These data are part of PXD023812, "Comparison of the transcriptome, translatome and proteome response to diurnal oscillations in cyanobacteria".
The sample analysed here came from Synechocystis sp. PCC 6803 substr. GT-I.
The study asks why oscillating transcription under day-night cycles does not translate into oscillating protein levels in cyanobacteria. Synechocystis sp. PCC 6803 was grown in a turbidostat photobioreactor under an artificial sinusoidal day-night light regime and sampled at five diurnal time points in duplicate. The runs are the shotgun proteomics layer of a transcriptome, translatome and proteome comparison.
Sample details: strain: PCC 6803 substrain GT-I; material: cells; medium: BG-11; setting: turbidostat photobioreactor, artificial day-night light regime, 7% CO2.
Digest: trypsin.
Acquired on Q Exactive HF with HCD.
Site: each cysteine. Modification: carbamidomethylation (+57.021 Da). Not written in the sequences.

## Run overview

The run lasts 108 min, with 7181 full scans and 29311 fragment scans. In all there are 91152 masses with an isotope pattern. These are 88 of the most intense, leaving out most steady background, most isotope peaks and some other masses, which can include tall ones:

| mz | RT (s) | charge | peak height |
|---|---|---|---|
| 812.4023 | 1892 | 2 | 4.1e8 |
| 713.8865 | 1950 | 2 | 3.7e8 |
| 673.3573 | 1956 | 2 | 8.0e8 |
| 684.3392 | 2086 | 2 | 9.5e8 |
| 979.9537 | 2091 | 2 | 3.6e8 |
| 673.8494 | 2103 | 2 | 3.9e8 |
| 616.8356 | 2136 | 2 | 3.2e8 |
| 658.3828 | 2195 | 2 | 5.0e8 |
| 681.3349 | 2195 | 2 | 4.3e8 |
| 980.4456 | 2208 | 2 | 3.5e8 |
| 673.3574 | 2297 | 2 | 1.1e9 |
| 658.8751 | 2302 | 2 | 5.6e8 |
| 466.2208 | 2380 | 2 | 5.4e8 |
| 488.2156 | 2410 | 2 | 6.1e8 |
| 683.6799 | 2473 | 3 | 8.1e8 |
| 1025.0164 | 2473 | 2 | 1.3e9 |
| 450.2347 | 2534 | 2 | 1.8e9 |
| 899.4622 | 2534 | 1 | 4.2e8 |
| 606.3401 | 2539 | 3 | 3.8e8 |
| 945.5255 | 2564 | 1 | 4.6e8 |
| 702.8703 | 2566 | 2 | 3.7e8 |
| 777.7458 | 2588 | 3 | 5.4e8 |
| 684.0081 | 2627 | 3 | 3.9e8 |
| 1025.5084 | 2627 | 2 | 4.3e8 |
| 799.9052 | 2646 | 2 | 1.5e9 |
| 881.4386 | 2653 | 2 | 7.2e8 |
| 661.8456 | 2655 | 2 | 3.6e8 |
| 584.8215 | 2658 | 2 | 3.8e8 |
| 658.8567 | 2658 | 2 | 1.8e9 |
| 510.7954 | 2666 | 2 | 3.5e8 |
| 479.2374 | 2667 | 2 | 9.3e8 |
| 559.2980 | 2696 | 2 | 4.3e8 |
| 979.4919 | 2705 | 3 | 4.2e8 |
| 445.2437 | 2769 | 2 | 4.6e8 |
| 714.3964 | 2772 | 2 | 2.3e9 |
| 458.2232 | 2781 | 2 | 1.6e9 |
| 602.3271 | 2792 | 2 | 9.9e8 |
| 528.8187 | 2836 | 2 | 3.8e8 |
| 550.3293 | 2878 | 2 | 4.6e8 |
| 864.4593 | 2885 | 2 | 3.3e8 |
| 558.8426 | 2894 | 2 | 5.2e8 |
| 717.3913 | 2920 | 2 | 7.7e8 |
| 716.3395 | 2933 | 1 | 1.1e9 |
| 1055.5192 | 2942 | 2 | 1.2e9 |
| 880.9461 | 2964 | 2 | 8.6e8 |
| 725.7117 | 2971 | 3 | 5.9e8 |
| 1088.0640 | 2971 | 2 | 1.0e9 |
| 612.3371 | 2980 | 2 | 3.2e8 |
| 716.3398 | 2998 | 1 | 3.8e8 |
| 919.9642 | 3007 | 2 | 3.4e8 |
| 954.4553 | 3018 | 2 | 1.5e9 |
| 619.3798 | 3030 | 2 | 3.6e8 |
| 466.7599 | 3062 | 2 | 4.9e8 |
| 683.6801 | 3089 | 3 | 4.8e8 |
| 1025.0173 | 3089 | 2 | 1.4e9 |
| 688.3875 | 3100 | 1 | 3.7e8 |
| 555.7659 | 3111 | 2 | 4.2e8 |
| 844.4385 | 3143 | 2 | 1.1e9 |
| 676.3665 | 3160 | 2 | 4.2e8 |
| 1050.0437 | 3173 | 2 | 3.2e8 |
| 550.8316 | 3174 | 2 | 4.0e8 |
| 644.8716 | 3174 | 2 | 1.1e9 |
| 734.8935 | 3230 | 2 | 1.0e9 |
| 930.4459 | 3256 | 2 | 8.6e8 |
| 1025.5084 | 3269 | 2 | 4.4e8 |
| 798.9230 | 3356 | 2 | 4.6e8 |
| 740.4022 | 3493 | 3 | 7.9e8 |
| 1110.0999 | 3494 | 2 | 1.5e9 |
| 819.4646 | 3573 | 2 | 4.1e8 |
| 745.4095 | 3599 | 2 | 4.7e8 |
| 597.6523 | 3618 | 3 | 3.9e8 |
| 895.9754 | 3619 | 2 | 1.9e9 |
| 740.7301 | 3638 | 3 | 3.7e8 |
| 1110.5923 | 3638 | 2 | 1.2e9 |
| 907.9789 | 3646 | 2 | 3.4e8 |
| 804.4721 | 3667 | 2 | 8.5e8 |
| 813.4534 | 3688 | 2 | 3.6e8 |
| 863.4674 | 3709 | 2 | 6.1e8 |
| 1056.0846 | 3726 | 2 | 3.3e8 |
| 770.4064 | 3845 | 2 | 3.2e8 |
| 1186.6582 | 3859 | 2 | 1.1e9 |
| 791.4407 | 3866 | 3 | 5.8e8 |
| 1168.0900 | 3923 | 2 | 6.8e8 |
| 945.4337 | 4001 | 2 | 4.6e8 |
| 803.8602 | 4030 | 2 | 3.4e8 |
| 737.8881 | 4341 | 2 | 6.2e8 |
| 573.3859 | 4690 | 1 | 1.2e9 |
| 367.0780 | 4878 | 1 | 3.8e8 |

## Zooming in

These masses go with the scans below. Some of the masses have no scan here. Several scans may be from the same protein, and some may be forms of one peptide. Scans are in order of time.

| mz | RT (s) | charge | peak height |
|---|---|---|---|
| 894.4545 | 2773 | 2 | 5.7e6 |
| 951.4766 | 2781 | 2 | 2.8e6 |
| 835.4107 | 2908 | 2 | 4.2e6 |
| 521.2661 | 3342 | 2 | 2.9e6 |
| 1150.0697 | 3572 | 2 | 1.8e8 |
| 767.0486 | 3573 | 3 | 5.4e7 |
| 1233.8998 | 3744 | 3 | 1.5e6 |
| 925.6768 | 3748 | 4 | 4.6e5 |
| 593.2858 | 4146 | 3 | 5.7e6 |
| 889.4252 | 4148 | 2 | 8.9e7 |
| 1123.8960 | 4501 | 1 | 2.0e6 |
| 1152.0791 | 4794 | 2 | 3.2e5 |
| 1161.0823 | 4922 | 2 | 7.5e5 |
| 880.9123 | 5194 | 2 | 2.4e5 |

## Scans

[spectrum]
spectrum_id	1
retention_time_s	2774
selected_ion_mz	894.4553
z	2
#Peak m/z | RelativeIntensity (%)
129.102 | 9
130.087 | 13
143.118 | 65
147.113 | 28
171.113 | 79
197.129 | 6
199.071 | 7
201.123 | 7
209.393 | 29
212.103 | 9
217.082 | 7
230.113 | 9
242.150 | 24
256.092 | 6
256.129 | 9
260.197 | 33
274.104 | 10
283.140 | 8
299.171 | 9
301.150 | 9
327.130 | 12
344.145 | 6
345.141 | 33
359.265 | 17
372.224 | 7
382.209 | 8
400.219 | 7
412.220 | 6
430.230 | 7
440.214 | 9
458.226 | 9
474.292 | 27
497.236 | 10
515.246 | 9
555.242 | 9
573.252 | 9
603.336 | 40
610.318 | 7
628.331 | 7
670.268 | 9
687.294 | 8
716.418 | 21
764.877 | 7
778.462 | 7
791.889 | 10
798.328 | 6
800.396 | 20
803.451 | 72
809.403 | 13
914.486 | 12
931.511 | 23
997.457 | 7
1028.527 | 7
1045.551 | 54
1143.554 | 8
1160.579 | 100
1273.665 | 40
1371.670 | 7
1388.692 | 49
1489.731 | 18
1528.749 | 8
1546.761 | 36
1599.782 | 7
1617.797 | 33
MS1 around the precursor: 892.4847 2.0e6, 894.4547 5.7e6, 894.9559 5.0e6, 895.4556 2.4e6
Assignments:
* 147.113 = y1
* 260.197 = y2
* 359.265 = y3
* 474.292 = y4
* 603.336 = y5
* 716.418 = y6
* 803.451 = y7
* 931.511 = y8
* 1045.551 = y9
* 1160.579 = y10
* 1273.665 = y11
* 1388.692 = y12
* 1489.731 = y13
* 1546.761 = y14
* 1617.797 = y15
* 809.403 = y15(2+)
* 171.113 = b2
* 242.150 = b3
* 299.171 = b4
* 400.219 = b5
* 515.246 = b6
* 628.331 = b7
* 129.102 = y1-H2O
* 130.087 = y1-NH3
* 914.486 = y8-NH3
* 1028.527 = y9-NH3
* 1143.554 = y10-NH3
* 1371.670 = y12-NH3
* 1528.749 = y14-H2O
* 764.877 = y14-H2O(2+)
* 1599.782 = y15-H2O
* 800.396 = y15-H2O(2+)
* 382.209 = b5-H2O
* 497.236 = b6-H2O
* 610.318 = b7-H2O
* 143.118 = a2
* 372.224 = a5
* 199.071 = TD-H2O internal
* 201.123 = SI internal
* 212.103 = AGT-H2O internal
* 217.082 = TD internal
* 230.113 = AGT internal
* 256.092 = GTD-H2O internal
* 274.104 = GTD internal
* 344.145 = DLD internal
* 345.141 = AGTD internal
* 458.226 = QSIE internal
Putative peptide: AVAGTDLDNQSIEDVIK
Certainty: 0.99

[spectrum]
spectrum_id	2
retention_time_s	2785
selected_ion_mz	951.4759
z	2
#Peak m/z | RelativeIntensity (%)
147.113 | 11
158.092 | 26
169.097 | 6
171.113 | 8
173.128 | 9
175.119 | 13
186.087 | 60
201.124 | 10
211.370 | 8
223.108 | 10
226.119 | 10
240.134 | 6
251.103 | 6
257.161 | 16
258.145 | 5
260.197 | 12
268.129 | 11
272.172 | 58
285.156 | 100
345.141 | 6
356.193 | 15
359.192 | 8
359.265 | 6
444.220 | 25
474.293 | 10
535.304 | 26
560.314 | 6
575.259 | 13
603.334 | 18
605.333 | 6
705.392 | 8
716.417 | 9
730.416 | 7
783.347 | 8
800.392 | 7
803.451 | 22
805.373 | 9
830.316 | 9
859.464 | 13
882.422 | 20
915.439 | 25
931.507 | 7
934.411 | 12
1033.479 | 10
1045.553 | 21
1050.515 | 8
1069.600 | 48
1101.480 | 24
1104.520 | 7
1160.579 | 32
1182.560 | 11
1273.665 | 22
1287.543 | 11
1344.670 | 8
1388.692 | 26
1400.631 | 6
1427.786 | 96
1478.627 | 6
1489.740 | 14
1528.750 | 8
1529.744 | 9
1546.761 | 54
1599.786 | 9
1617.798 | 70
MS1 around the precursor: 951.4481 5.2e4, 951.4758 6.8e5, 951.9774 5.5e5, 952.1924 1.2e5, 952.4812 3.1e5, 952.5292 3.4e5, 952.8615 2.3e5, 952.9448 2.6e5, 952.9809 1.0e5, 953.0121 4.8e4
Relative to scan 1, this peptide measures about 114.04 Da heavier. Recurring here: that scan's y8, y9, y10, y11, y12, y13, y14 and y15. Shifted by that mass: scan 1's b2 to 285.156 (b3 here), b3 to 356.193 (b4 here).
Assignments:
* 147.113 = y1
* 260.197 = y2
* 359.265 = y3
* 474.293 = y4
* 603.334 = y5
* 716.417 = y6
* 803.451 = y7
* 931.507 = y8
* 1045.553 = y9
* 1160.579 = y10
* 1273.665 = y11
* 1388.692 = y12
* 1489.740 = y13
* 1546.761 = y14
* 1617.798 = y15
* 186.087 = b2
* 285.156 = b3
* 356.193 = b4
* 1528.750 = y14-H2O
* 1529.744 = y14-NH3
* 1599.786 = y15-H2O
* 800.392 = y15-H2O(2+)
* 268.129 = b3-NH3
* 158.092 = a2
* 257.161 = a3
* 171.113 = AV internal
* 173.128 = SI-CO internal
* 201.124 = SI internal
* 345.141 = AGTD internal
Putative peptide: NAVAGTDLDNQSIEDVIK
Certainty: 0.99

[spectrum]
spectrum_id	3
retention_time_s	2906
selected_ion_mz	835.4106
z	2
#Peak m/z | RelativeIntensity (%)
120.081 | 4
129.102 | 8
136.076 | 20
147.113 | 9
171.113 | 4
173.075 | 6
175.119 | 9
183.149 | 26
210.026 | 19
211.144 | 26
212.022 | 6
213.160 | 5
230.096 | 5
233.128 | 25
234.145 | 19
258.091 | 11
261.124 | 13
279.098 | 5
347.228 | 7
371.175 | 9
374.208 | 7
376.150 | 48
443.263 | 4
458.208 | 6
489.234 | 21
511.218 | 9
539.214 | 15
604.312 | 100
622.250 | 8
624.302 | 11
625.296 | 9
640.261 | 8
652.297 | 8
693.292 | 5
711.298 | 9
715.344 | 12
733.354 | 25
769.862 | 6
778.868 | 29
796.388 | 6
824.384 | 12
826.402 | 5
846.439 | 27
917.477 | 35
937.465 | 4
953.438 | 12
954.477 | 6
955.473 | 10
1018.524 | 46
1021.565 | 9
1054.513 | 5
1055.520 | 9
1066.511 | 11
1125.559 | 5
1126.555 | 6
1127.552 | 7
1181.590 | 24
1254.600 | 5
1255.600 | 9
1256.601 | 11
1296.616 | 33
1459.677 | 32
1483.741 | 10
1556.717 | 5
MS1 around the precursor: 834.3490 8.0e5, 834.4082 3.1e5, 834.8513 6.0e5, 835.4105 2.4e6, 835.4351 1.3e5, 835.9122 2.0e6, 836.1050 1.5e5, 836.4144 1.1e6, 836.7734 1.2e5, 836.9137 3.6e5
Assignments:
* 147.113 = y1
* 234.145 = y2
* 347.228 = y3
* 604.312 = y5
* 733.354 = y6
* 846.439 = y7
* 917.477 = y8
* 1018.524 = y9
* 1181.590 = y10
* 1296.616 = y11
* 1459.677 = y12
* 1556.717 = y13
* 778.868 = y13(2+)
* 211.144 = b2
* 374.208 = b3
* 489.234 = b4
* 652.297 = b5
* 824.384 = b7
* 937.465 = b8
* 1066.511 = b9
* 129.102 = y1-H2O
* 715.344 = y6-H2O
* 769.862 = y13-H2O(2+)
* 183.149 = a2
* 624.302 = a5
* 796.388 = a7
* 826.402 = p-H2O(2+)
* 230.096 = PC-CO internal
* 233.128 = PY-CO internal
* 258.091 = PC internal
* 261.124 = PY internal
* 279.098 = YD internal
* 371.175 = PCI internal
* 376.150 = PYD internal
* 458.208 = PCIS internal
* 539.214 = PYDY internal
* 640.261 = PYDYT internal
* 711.298 = PYDYTA internal
* 136.076 = immonium Y
Putative peptide: LPYDYTALEPCISK
Certainty: 0.99

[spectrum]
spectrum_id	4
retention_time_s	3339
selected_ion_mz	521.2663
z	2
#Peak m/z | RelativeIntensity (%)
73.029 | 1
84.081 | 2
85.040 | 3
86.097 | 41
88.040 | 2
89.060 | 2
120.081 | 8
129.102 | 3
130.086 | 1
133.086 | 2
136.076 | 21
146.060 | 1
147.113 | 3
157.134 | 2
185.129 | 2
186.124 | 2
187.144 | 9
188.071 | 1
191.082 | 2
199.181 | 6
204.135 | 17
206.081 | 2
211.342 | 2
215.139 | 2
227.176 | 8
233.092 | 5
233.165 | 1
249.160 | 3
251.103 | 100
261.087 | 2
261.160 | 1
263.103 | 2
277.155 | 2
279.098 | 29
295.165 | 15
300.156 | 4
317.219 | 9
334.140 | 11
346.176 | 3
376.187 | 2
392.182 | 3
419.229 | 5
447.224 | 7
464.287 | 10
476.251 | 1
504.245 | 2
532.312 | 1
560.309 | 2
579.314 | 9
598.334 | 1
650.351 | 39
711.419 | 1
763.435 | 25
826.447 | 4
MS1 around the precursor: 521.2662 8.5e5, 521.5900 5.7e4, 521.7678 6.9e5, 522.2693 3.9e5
Assignments:
* 147.113 = y1
* 204.135 = y2
* 317.219 = y3
* 464.287 = y4
* 579.314 = y5
* 650.351 = y6
* 763.435 = y7
* 279.098 = b2
* 392.182 = b3
* 129.102 = y1-H2O
* 130.086 = y1-NH3
* 186.124 = y2-H2O
* 261.087 = b2-H2O
* 88.040 = a1
* 251.103 = a2
* 157.134 = IA-CO internal
* 185.129 = IA internal
* 233.165 = FL-CO internal
* 249.160 = YI-CO internal
* 261.160 = FL internal
* 263.103 = DF internal
* 277.155 = YI internal
* 300.156 = IAD internal
* 334.140 = ADF internal
* 376.187 = DFL internal
* 447.224 = IADF internal
* 84.081 = immonium K-NH3
* 86.097 = immonium L/I
* 120.081 = immonium F
* 136.076 = immonium Y
Putative peptide: DYIADFLGK
Certainty: 0.99

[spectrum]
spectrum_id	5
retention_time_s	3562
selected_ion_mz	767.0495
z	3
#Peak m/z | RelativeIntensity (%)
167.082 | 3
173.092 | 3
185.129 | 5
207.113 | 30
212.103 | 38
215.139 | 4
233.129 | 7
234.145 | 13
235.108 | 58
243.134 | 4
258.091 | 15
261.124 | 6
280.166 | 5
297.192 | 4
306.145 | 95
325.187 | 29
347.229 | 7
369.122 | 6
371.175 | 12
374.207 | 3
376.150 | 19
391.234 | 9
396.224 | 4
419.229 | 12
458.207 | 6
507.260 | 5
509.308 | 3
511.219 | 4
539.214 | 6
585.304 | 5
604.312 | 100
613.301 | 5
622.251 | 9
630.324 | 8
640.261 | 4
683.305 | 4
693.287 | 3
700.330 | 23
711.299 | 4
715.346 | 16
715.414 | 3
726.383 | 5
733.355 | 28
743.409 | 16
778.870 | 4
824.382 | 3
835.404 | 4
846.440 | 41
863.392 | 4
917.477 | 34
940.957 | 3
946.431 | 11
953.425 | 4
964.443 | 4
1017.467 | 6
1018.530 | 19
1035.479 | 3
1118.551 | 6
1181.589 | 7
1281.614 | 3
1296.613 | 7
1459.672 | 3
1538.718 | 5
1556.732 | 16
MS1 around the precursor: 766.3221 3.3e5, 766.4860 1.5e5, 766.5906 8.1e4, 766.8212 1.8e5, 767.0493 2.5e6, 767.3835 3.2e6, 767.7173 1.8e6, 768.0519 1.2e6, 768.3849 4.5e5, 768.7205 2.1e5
Compared with scan 3, the neutral mass is about 629.32 Da heavier. The peaks in common include that scan's y7, y8, y9, y10, y11, y12, y13 and y13(2+). Moved by the same mass: scan 3's b4 to 1118.551 (b10 here), b5 to 1281.614 (b11 here).
Assignments:
* 234.145 = y2
* 347.229 = y3
* 507.260 = y4
* 604.312 = y5
* 733.355 = y6
* 846.440 = y7
* 917.477 = y8
* 1018.530 = y9
* 1181.589 = y10
* 1296.613 = y11
* 1459.672 = y12
* 1556.732 = y13
* 778.870 = y13(2+)
* 835.404 = y14(2+)
* 940.957 = y16(2+)
* 235.108 = b2
* 306.145 = b3
* 419.229 = b4
* 630.324 = b6
* 743.409 = b7
* 1118.551 = b10
* 1281.614 = b11
* 715.346 = y6-H2O
* 1538.718 = y13-H2O
* 613.301 = b6-NH3
* 726.383 = b7-NH3
* 207.113 = a2
* 391.234 = a4
* 715.414 = a7
* 173.092 = TA internal
* 185.129 = AL internal
* 212.103 = PN internal
* 215.139 = LE-CO internal
* 233.129 = PY-CO internal
* 243.134 = LE internal
* 258.091 = PC internal
* 261.124 = PY internal
* 325.187 = LPN internal
* 371.175 = PCI internal
* 374.207 = LPY internal
* 376.150 = PYD internal
* 396.224 = ALPN internal
* 458.207 = PCIS internal
* 539.214 = PYDY internal
* 585.304 = PNLPY internal
* 640.261 = PYDYT internal
* 700.330 = PNLPYD internal
* 711.299 = PYDYTA internal
Putative peptide: AYALPNLPYDYTALEPCISK
Certainty: 0.99

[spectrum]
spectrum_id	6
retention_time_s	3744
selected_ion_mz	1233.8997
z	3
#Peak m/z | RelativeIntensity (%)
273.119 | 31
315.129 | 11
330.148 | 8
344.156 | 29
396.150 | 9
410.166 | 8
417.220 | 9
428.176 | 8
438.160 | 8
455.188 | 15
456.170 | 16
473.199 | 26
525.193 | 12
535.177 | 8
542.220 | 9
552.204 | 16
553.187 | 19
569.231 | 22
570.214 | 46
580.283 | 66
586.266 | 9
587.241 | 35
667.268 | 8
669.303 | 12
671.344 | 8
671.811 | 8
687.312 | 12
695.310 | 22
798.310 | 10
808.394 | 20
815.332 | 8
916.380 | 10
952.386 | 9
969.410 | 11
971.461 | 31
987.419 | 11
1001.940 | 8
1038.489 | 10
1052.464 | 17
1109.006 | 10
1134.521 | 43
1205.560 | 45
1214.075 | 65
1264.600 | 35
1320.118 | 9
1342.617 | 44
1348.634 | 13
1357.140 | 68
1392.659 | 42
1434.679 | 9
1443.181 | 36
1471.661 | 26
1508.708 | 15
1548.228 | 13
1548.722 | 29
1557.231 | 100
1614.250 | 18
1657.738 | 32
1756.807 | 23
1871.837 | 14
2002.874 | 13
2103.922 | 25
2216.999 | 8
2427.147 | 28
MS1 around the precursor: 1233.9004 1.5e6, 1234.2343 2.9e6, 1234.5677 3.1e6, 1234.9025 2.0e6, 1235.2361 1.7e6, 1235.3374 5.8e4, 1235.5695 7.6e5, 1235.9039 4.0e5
Assignments:
* 417.220 = y3
* 580.283 = y4
* 695.310 = y5
* 808.394 = y6
* 971.461 = y7
* 1134.521 = y8
* 1205.560 = y9
* 1342.617 = y10
* 671.811 = y10(2+)
* 1471.661 = y11
* 1657.738 = y12
* 1756.807 = y13
* 1871.837 = y14
* 2002.874 = y15
* 1001.940 = y15(2+)
* 2103.922 = y16
* 1052.464 = y16(2+)
* 2216.999 = y17
* 1109.006 = y17(2+)
* 2427.147 = y19
* 1214.075 = y19(2+)
* 1264.600 = y20(2+)
* 1357.140 = y22(2+)
* 1392.659 = y23(2+)
* 1443.181 = y24(2+)
* 1508.708 = y25(2+)
* 1557.231 = y26(2+)
* 1614.250 = y27(2+)
* 273.119 = b3
* 344.156 = b4
* 473.199 = b5
* 587.241 = b6
* 815.332 = b8
* 916.380 = b9
* 987.419 = b10
* 1320.118 = y21-NH3(2+)
* 1348.634 = y22-NH3(2+)
* 1434.679 = y24-NH3(2+)
* 1548.228 = y26-H2O(2+)
* 1548.722 = y26-NH3(2+)
* 455.188 = b5-H2O
* 456.170 = b5-NH3
* 569.231 = b6-H2O
* 570.214 = b6-NH3
* 667.268 = b7-NH3
* 798.310 = b8-NH3
* 969.410 = b10-H2O
* 315.129 = NAE internal
* 330.148 = PMT internal
* 586.266 = PMTAGQ internal
* 671.344 = PLLTMD internal
Putative peptide: TGNAENPMTAGQTPLLTMDVWEHAYYLDYQNR
Certainty: 0.99

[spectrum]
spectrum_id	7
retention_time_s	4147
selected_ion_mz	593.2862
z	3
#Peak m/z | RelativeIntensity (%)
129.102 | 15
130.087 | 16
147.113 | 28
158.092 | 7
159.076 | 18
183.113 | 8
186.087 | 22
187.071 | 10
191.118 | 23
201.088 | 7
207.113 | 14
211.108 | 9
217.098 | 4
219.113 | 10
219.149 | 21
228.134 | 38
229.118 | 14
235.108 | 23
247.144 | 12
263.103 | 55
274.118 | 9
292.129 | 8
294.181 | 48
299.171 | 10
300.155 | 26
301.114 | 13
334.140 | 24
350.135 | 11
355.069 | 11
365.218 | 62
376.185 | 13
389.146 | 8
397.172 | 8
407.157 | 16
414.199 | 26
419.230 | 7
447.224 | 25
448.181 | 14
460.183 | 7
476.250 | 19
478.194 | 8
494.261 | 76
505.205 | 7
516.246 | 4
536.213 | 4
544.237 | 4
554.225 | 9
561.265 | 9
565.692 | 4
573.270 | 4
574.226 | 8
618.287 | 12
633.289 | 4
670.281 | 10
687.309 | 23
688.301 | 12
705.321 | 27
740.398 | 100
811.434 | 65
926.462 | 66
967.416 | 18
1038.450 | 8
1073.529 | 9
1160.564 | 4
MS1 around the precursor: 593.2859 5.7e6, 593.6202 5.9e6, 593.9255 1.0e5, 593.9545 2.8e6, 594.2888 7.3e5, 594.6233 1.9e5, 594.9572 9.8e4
Assignments:
* 147.113 = y1
* 294.181 = y2
* 365.218 = y3
* 183.113 = y3(2+)
* 494.261 = y4
* 740.398 = y6
* 811.434 = y7
* 926.462 = y8
* 1073.529 = y9
* 1160.564 = y10
* 228.134 = b2
* 299.171 = b3
* 414.199 = b4
* 561.265 = b5
* 618.287 = b6
* 705.321 = b7
* 967.416 = b9
* 1038.450 = b10
* 129.102 = y1-H2O
* 130.087 = y1-NH3
* 476.250 = y4-H2O
* 211.108 = b2-NH3
* 397.172 = b4-NH3
* 544.237 = b5-NH3
* 687.309 = b7-H2O
* 158.092 = NA-CO internal
* 159.076 = AD-CO internal
* 186.087 = NA internal
* 187.071 = AD internal
* 191.118 = AF-CO internal
* 201.088 = EA internal
* 207.113 = SF-CO internal
* 217.098 = SF-H2O internal
* 219.113 = AF internal
* 219.149 = FV-CO internal
* 229.118 = VE internal
* 235.108 = SF internal
* 247.144 = FV internal
* 263.103 = DF internal
* 274.118 = FGS-H2O internal
* 292.129 = FGS internal
* 300.155 = VEA internal
* 301.114 = NAD internal
* 334.140 = ADF internal
* 350.135 = SFD internal
* 376.185 = FVE internal
* 407.157 = DFGS internal
* 447.224 = AFVE internal
* 448.181 = NADF internal
Putative peptide: INADFGSFDAFVEAFK
Certainty: 0.99

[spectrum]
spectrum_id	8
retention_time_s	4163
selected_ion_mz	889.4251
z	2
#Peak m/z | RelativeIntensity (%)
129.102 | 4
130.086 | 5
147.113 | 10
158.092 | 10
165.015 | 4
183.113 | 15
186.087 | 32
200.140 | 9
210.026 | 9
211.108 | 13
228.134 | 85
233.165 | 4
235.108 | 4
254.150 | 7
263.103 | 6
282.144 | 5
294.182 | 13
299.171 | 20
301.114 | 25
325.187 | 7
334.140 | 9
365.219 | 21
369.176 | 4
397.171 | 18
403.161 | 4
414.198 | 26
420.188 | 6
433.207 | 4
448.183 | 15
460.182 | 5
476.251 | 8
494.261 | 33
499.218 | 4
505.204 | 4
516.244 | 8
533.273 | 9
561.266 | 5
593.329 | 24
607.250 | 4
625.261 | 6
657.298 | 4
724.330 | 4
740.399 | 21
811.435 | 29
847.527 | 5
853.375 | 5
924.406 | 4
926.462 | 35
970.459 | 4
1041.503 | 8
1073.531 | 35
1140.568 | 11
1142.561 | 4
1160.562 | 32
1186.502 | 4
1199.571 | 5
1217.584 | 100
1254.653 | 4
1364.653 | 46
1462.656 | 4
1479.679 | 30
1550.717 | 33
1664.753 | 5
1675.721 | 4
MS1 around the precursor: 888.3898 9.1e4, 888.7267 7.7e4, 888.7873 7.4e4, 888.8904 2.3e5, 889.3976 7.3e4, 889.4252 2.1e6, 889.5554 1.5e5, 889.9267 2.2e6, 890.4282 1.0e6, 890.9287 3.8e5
The same neutral mass as scan 7, in a different charge state and at about the same time. Shared peaks include scan 7's y2, y3, y4, y6, y7, y8, y9 and y10.
Assignments:
* 147.113 = y1
* 294.182 = y2
* 365.219 = y3
* 494.261 = y4
* 593.329 = y5
* 740.399 = y6
* 811.435 = y7
* 926.462 = y8
* 1073.531 = y9
* 1160.562 = y10
* 1217.584 = y11
* 1364.653 = y12
* 1479.679 = y13
* 1550.717 = y14
* 1664.753 = y15
* 228.134 = b2
* 299.171 = b3
* 414.198 = b4
* 561.266 = b5
* 129.102 = y1-H2O
* 130.086 = y1-NH3
* 476.251 = y4-H2O
* 1142.561 = y10-H2O
* 1199.571 = y11-H2O
* 1462.656 = y13-NH3
* 211.108 = b2-NH3
* 282.144 = b3-NH3
* 397.171 = b4-NH3
* 200.140 = a2
* 533.273 = a5
* 158.092 = NA-CO internal
* 186.087 = NA internal
* 235.108 = SF internal
* 263.103 = DF internal
* 301.114 = NAD internal
* 334.140 = ADF internal
* 433.207 = DAFV internal
* 448.183 = NADF internal
Putative peptide: INADFGSFDAFVEAFK
Certainty: 0.99

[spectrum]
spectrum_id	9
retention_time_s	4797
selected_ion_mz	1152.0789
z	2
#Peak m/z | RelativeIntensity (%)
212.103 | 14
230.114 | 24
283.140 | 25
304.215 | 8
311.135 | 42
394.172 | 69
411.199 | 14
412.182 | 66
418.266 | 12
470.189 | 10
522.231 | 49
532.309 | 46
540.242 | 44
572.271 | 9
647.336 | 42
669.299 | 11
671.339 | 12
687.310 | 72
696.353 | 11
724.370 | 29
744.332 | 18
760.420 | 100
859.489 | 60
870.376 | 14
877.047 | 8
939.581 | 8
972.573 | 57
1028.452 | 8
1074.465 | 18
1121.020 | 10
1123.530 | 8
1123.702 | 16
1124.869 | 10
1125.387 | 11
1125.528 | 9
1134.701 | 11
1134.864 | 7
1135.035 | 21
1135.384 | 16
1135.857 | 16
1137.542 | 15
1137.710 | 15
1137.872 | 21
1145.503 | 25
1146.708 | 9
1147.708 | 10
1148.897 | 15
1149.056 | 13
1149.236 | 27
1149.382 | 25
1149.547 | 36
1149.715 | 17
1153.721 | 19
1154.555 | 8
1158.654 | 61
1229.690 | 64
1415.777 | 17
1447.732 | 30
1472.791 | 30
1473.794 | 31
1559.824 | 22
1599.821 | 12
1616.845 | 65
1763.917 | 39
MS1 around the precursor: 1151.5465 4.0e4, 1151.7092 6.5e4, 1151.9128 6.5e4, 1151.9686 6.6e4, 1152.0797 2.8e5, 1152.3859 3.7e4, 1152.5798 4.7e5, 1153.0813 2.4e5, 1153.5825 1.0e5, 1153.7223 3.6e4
Assignments:
* 418.266 = y4
* 532.309 = y5
* 647.336 = y6
* 760.420 = y7
* 859.489 = y8
* 972.573 = y9
* 1158.654 = y10
* 1229.690 = y11
* 1415.777 = y12
* 1472.791 = y13
* 1559.824 = y14
* 1616.845 = y15
* 1763.917 = y16
* 311.135 = b4
* 412.182 = b5
* 540.242 = b6
* 687.310 = b7
* 744.332 = b8
* 1074.465 = b11
* 1145.503 = b12
* 1599.821 = y15-NH3
* 394.172 = b5-H2O
* 522.231 = b6-H2O
* 669.299 = b7-H2O
* 870.376 = b10-H2O
* 212.103 = a3
* 283.140 = a4
* 230.114 = TQ internal
* 1473.794 = y13 13C
Putative peptide: (-17.03)-QAGATQFGSGWAWLVLDNGTLK
Certainty: 0.99

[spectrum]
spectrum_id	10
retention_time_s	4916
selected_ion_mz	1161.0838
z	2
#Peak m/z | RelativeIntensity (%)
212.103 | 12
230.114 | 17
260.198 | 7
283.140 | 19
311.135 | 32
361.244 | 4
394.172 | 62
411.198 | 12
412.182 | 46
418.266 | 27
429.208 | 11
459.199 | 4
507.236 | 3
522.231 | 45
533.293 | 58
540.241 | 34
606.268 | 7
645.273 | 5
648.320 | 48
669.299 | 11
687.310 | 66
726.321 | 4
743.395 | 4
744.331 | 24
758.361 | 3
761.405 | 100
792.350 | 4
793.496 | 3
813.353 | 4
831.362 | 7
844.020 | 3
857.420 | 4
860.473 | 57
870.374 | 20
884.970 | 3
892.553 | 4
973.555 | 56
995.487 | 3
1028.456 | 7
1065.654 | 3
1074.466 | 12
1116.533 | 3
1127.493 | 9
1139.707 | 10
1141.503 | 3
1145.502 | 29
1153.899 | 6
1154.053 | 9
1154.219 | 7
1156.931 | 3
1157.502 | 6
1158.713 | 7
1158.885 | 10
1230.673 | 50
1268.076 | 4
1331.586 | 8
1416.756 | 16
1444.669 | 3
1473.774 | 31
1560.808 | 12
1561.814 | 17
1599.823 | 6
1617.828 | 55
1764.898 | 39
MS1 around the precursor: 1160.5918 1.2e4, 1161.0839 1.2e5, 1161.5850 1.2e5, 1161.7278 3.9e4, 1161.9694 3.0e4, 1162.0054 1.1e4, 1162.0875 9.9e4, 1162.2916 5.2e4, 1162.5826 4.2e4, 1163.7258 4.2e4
Assignments:
* 260.198 = y2
* 361.244 = y3
* 418.266 = y4
* 533.293 = y5
* 648.320 = y6
* 761.405 = y7
* 860.473 = y8
* 973.555 = y9
* 1230.673 = y11
* 1416.756 = y12
* 1473.774 = y13
* 1560.808 = y14
* 1617.828 = y15
* 1764.898 = y16
* 429.208 = b5
* 743.395 = y7-H2O
* 1599.823 = y15-H2O
* 311.135 = b4-NH3
* 411.198 = b5-H2O
* 412.182 = b5-NH3
* 540.241 = b6-NH3
* 687.310 = b7-NH3
* 744.331 = b8-NH3
* 831.362 = b9-NH3
* 1074.466 = b11-NH3
* 1145.502 = b12-NH3
* 1331.586 = b13-NH3
* 1444.669 = b14-NH3
* 212.103 = TQ-H2O internal
* 230.114 = TQ internal
* 1561.814 = y14 13C
Putative peptide: QAGATQFGSGWAWLVLDN(+0.98)GTLK
Certainty: 0.99

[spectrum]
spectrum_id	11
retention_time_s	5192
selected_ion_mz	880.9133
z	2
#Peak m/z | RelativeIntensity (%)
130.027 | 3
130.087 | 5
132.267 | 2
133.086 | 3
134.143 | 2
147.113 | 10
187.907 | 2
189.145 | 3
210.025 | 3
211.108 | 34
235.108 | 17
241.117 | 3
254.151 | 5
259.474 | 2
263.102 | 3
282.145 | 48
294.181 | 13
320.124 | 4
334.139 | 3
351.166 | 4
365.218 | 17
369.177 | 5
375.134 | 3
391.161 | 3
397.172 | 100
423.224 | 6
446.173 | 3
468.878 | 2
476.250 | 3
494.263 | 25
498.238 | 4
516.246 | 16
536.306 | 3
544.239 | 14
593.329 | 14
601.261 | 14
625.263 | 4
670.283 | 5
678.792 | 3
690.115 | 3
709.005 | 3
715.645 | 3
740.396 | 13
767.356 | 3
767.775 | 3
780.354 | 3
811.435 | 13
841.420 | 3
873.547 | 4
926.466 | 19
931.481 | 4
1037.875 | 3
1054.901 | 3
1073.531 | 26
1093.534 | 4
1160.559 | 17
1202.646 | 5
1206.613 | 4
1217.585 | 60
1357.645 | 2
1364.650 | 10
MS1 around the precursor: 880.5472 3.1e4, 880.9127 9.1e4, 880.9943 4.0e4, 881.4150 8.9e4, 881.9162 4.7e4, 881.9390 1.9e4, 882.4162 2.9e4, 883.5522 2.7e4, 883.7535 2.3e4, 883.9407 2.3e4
Relative to scan 8, the neutral mass is about 17.02 Da lighter. Shared peaks include that scan's y5, y6, y7, y8, y9, y10, y11 and y12. Moved by the same mass: that scan's b2 to 211.108, b3 to 282.145, b4 to 397.172, b5 to 544.239.
Assignments:
* 147.113 = y1
* 294.181 = y2
* 365.218 = y3
* 494.263 = y4
* 593.329 = y5
* 740.396 = y6
* 811.435 = y7
* 926.466 = y8
* 1073.531 = y9
* 1160.559 = y10
* 1217.585 = y11
* 1364.650 = y12
* 211.108 = b2
* 282.145 = b3
* 397.172 = b4
* 544.239 = b5
* 601.261 = b6
* 130.087 = y1-NH3
* 476.250 = y4-H2O
* 767.356 = y14-NH3(2+)
* 670.283 = b7-H2O
* 254.151 = a3
* 369.177 = a4
* 516.246 = a5
* 235.108 = SF internal
* 263.102 = DF internal
* 320.124 = DFG internal
* 334.139 = ADF internal
* 391.161 = ADFG internal
Putative peptide: IN(-17.03)ADFGSFDAFVEAFK
Certainty: 0.75

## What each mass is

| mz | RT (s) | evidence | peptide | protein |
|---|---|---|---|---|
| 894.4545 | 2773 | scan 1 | AVAGTDLDNQSIEDVIK | sodB |
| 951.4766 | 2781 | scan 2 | NAVAGTDLDNQSIEDVIK | sodB |
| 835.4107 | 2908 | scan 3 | LPYDYTALEPCISK | sodB |
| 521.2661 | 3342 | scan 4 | DYIADFLGK | sodB |
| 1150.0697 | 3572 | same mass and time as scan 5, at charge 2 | AYALPNLPYDYTALEPCISK | sodB |
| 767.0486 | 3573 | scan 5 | AYALPNLPYDYTALEPCISK | sodB |
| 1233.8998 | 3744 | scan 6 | TGNAENPMTAGQTPLLTMDVWEHAYYLDYQNR | sodB |
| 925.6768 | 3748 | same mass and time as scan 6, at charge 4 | TGNAENPMTAGQTPLLTMDVWEHAYYLDYQNR | sodB |
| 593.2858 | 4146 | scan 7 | INADFGSFDAFVEAFK | sodB |
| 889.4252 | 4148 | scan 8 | INADFGSFDAFVEAFK | sodB |
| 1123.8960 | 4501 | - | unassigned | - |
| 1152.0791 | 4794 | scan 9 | (-17.03)-QAGATQFGSGWAWLVLDNGTLK | sodB |
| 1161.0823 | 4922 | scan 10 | QAGATQFGSGWAWLVLDN(+0.98)GTLK | sodB |
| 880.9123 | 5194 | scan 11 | IN(-17.03)ADFGSFDAFVEAFK (uncertain) | sodB, if the peptide is right |

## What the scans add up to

- Scans 1, 2, 3, 4, 5, 6, 7, 8, 9 and 10: 8 peptides of Superoxide dismutase [Fe] (sodB, P77968). These scans cover residues 2-21, 41-58, 102-139, 143-174 and 177-185 of its 199 residues. Scan 11 may belong here too.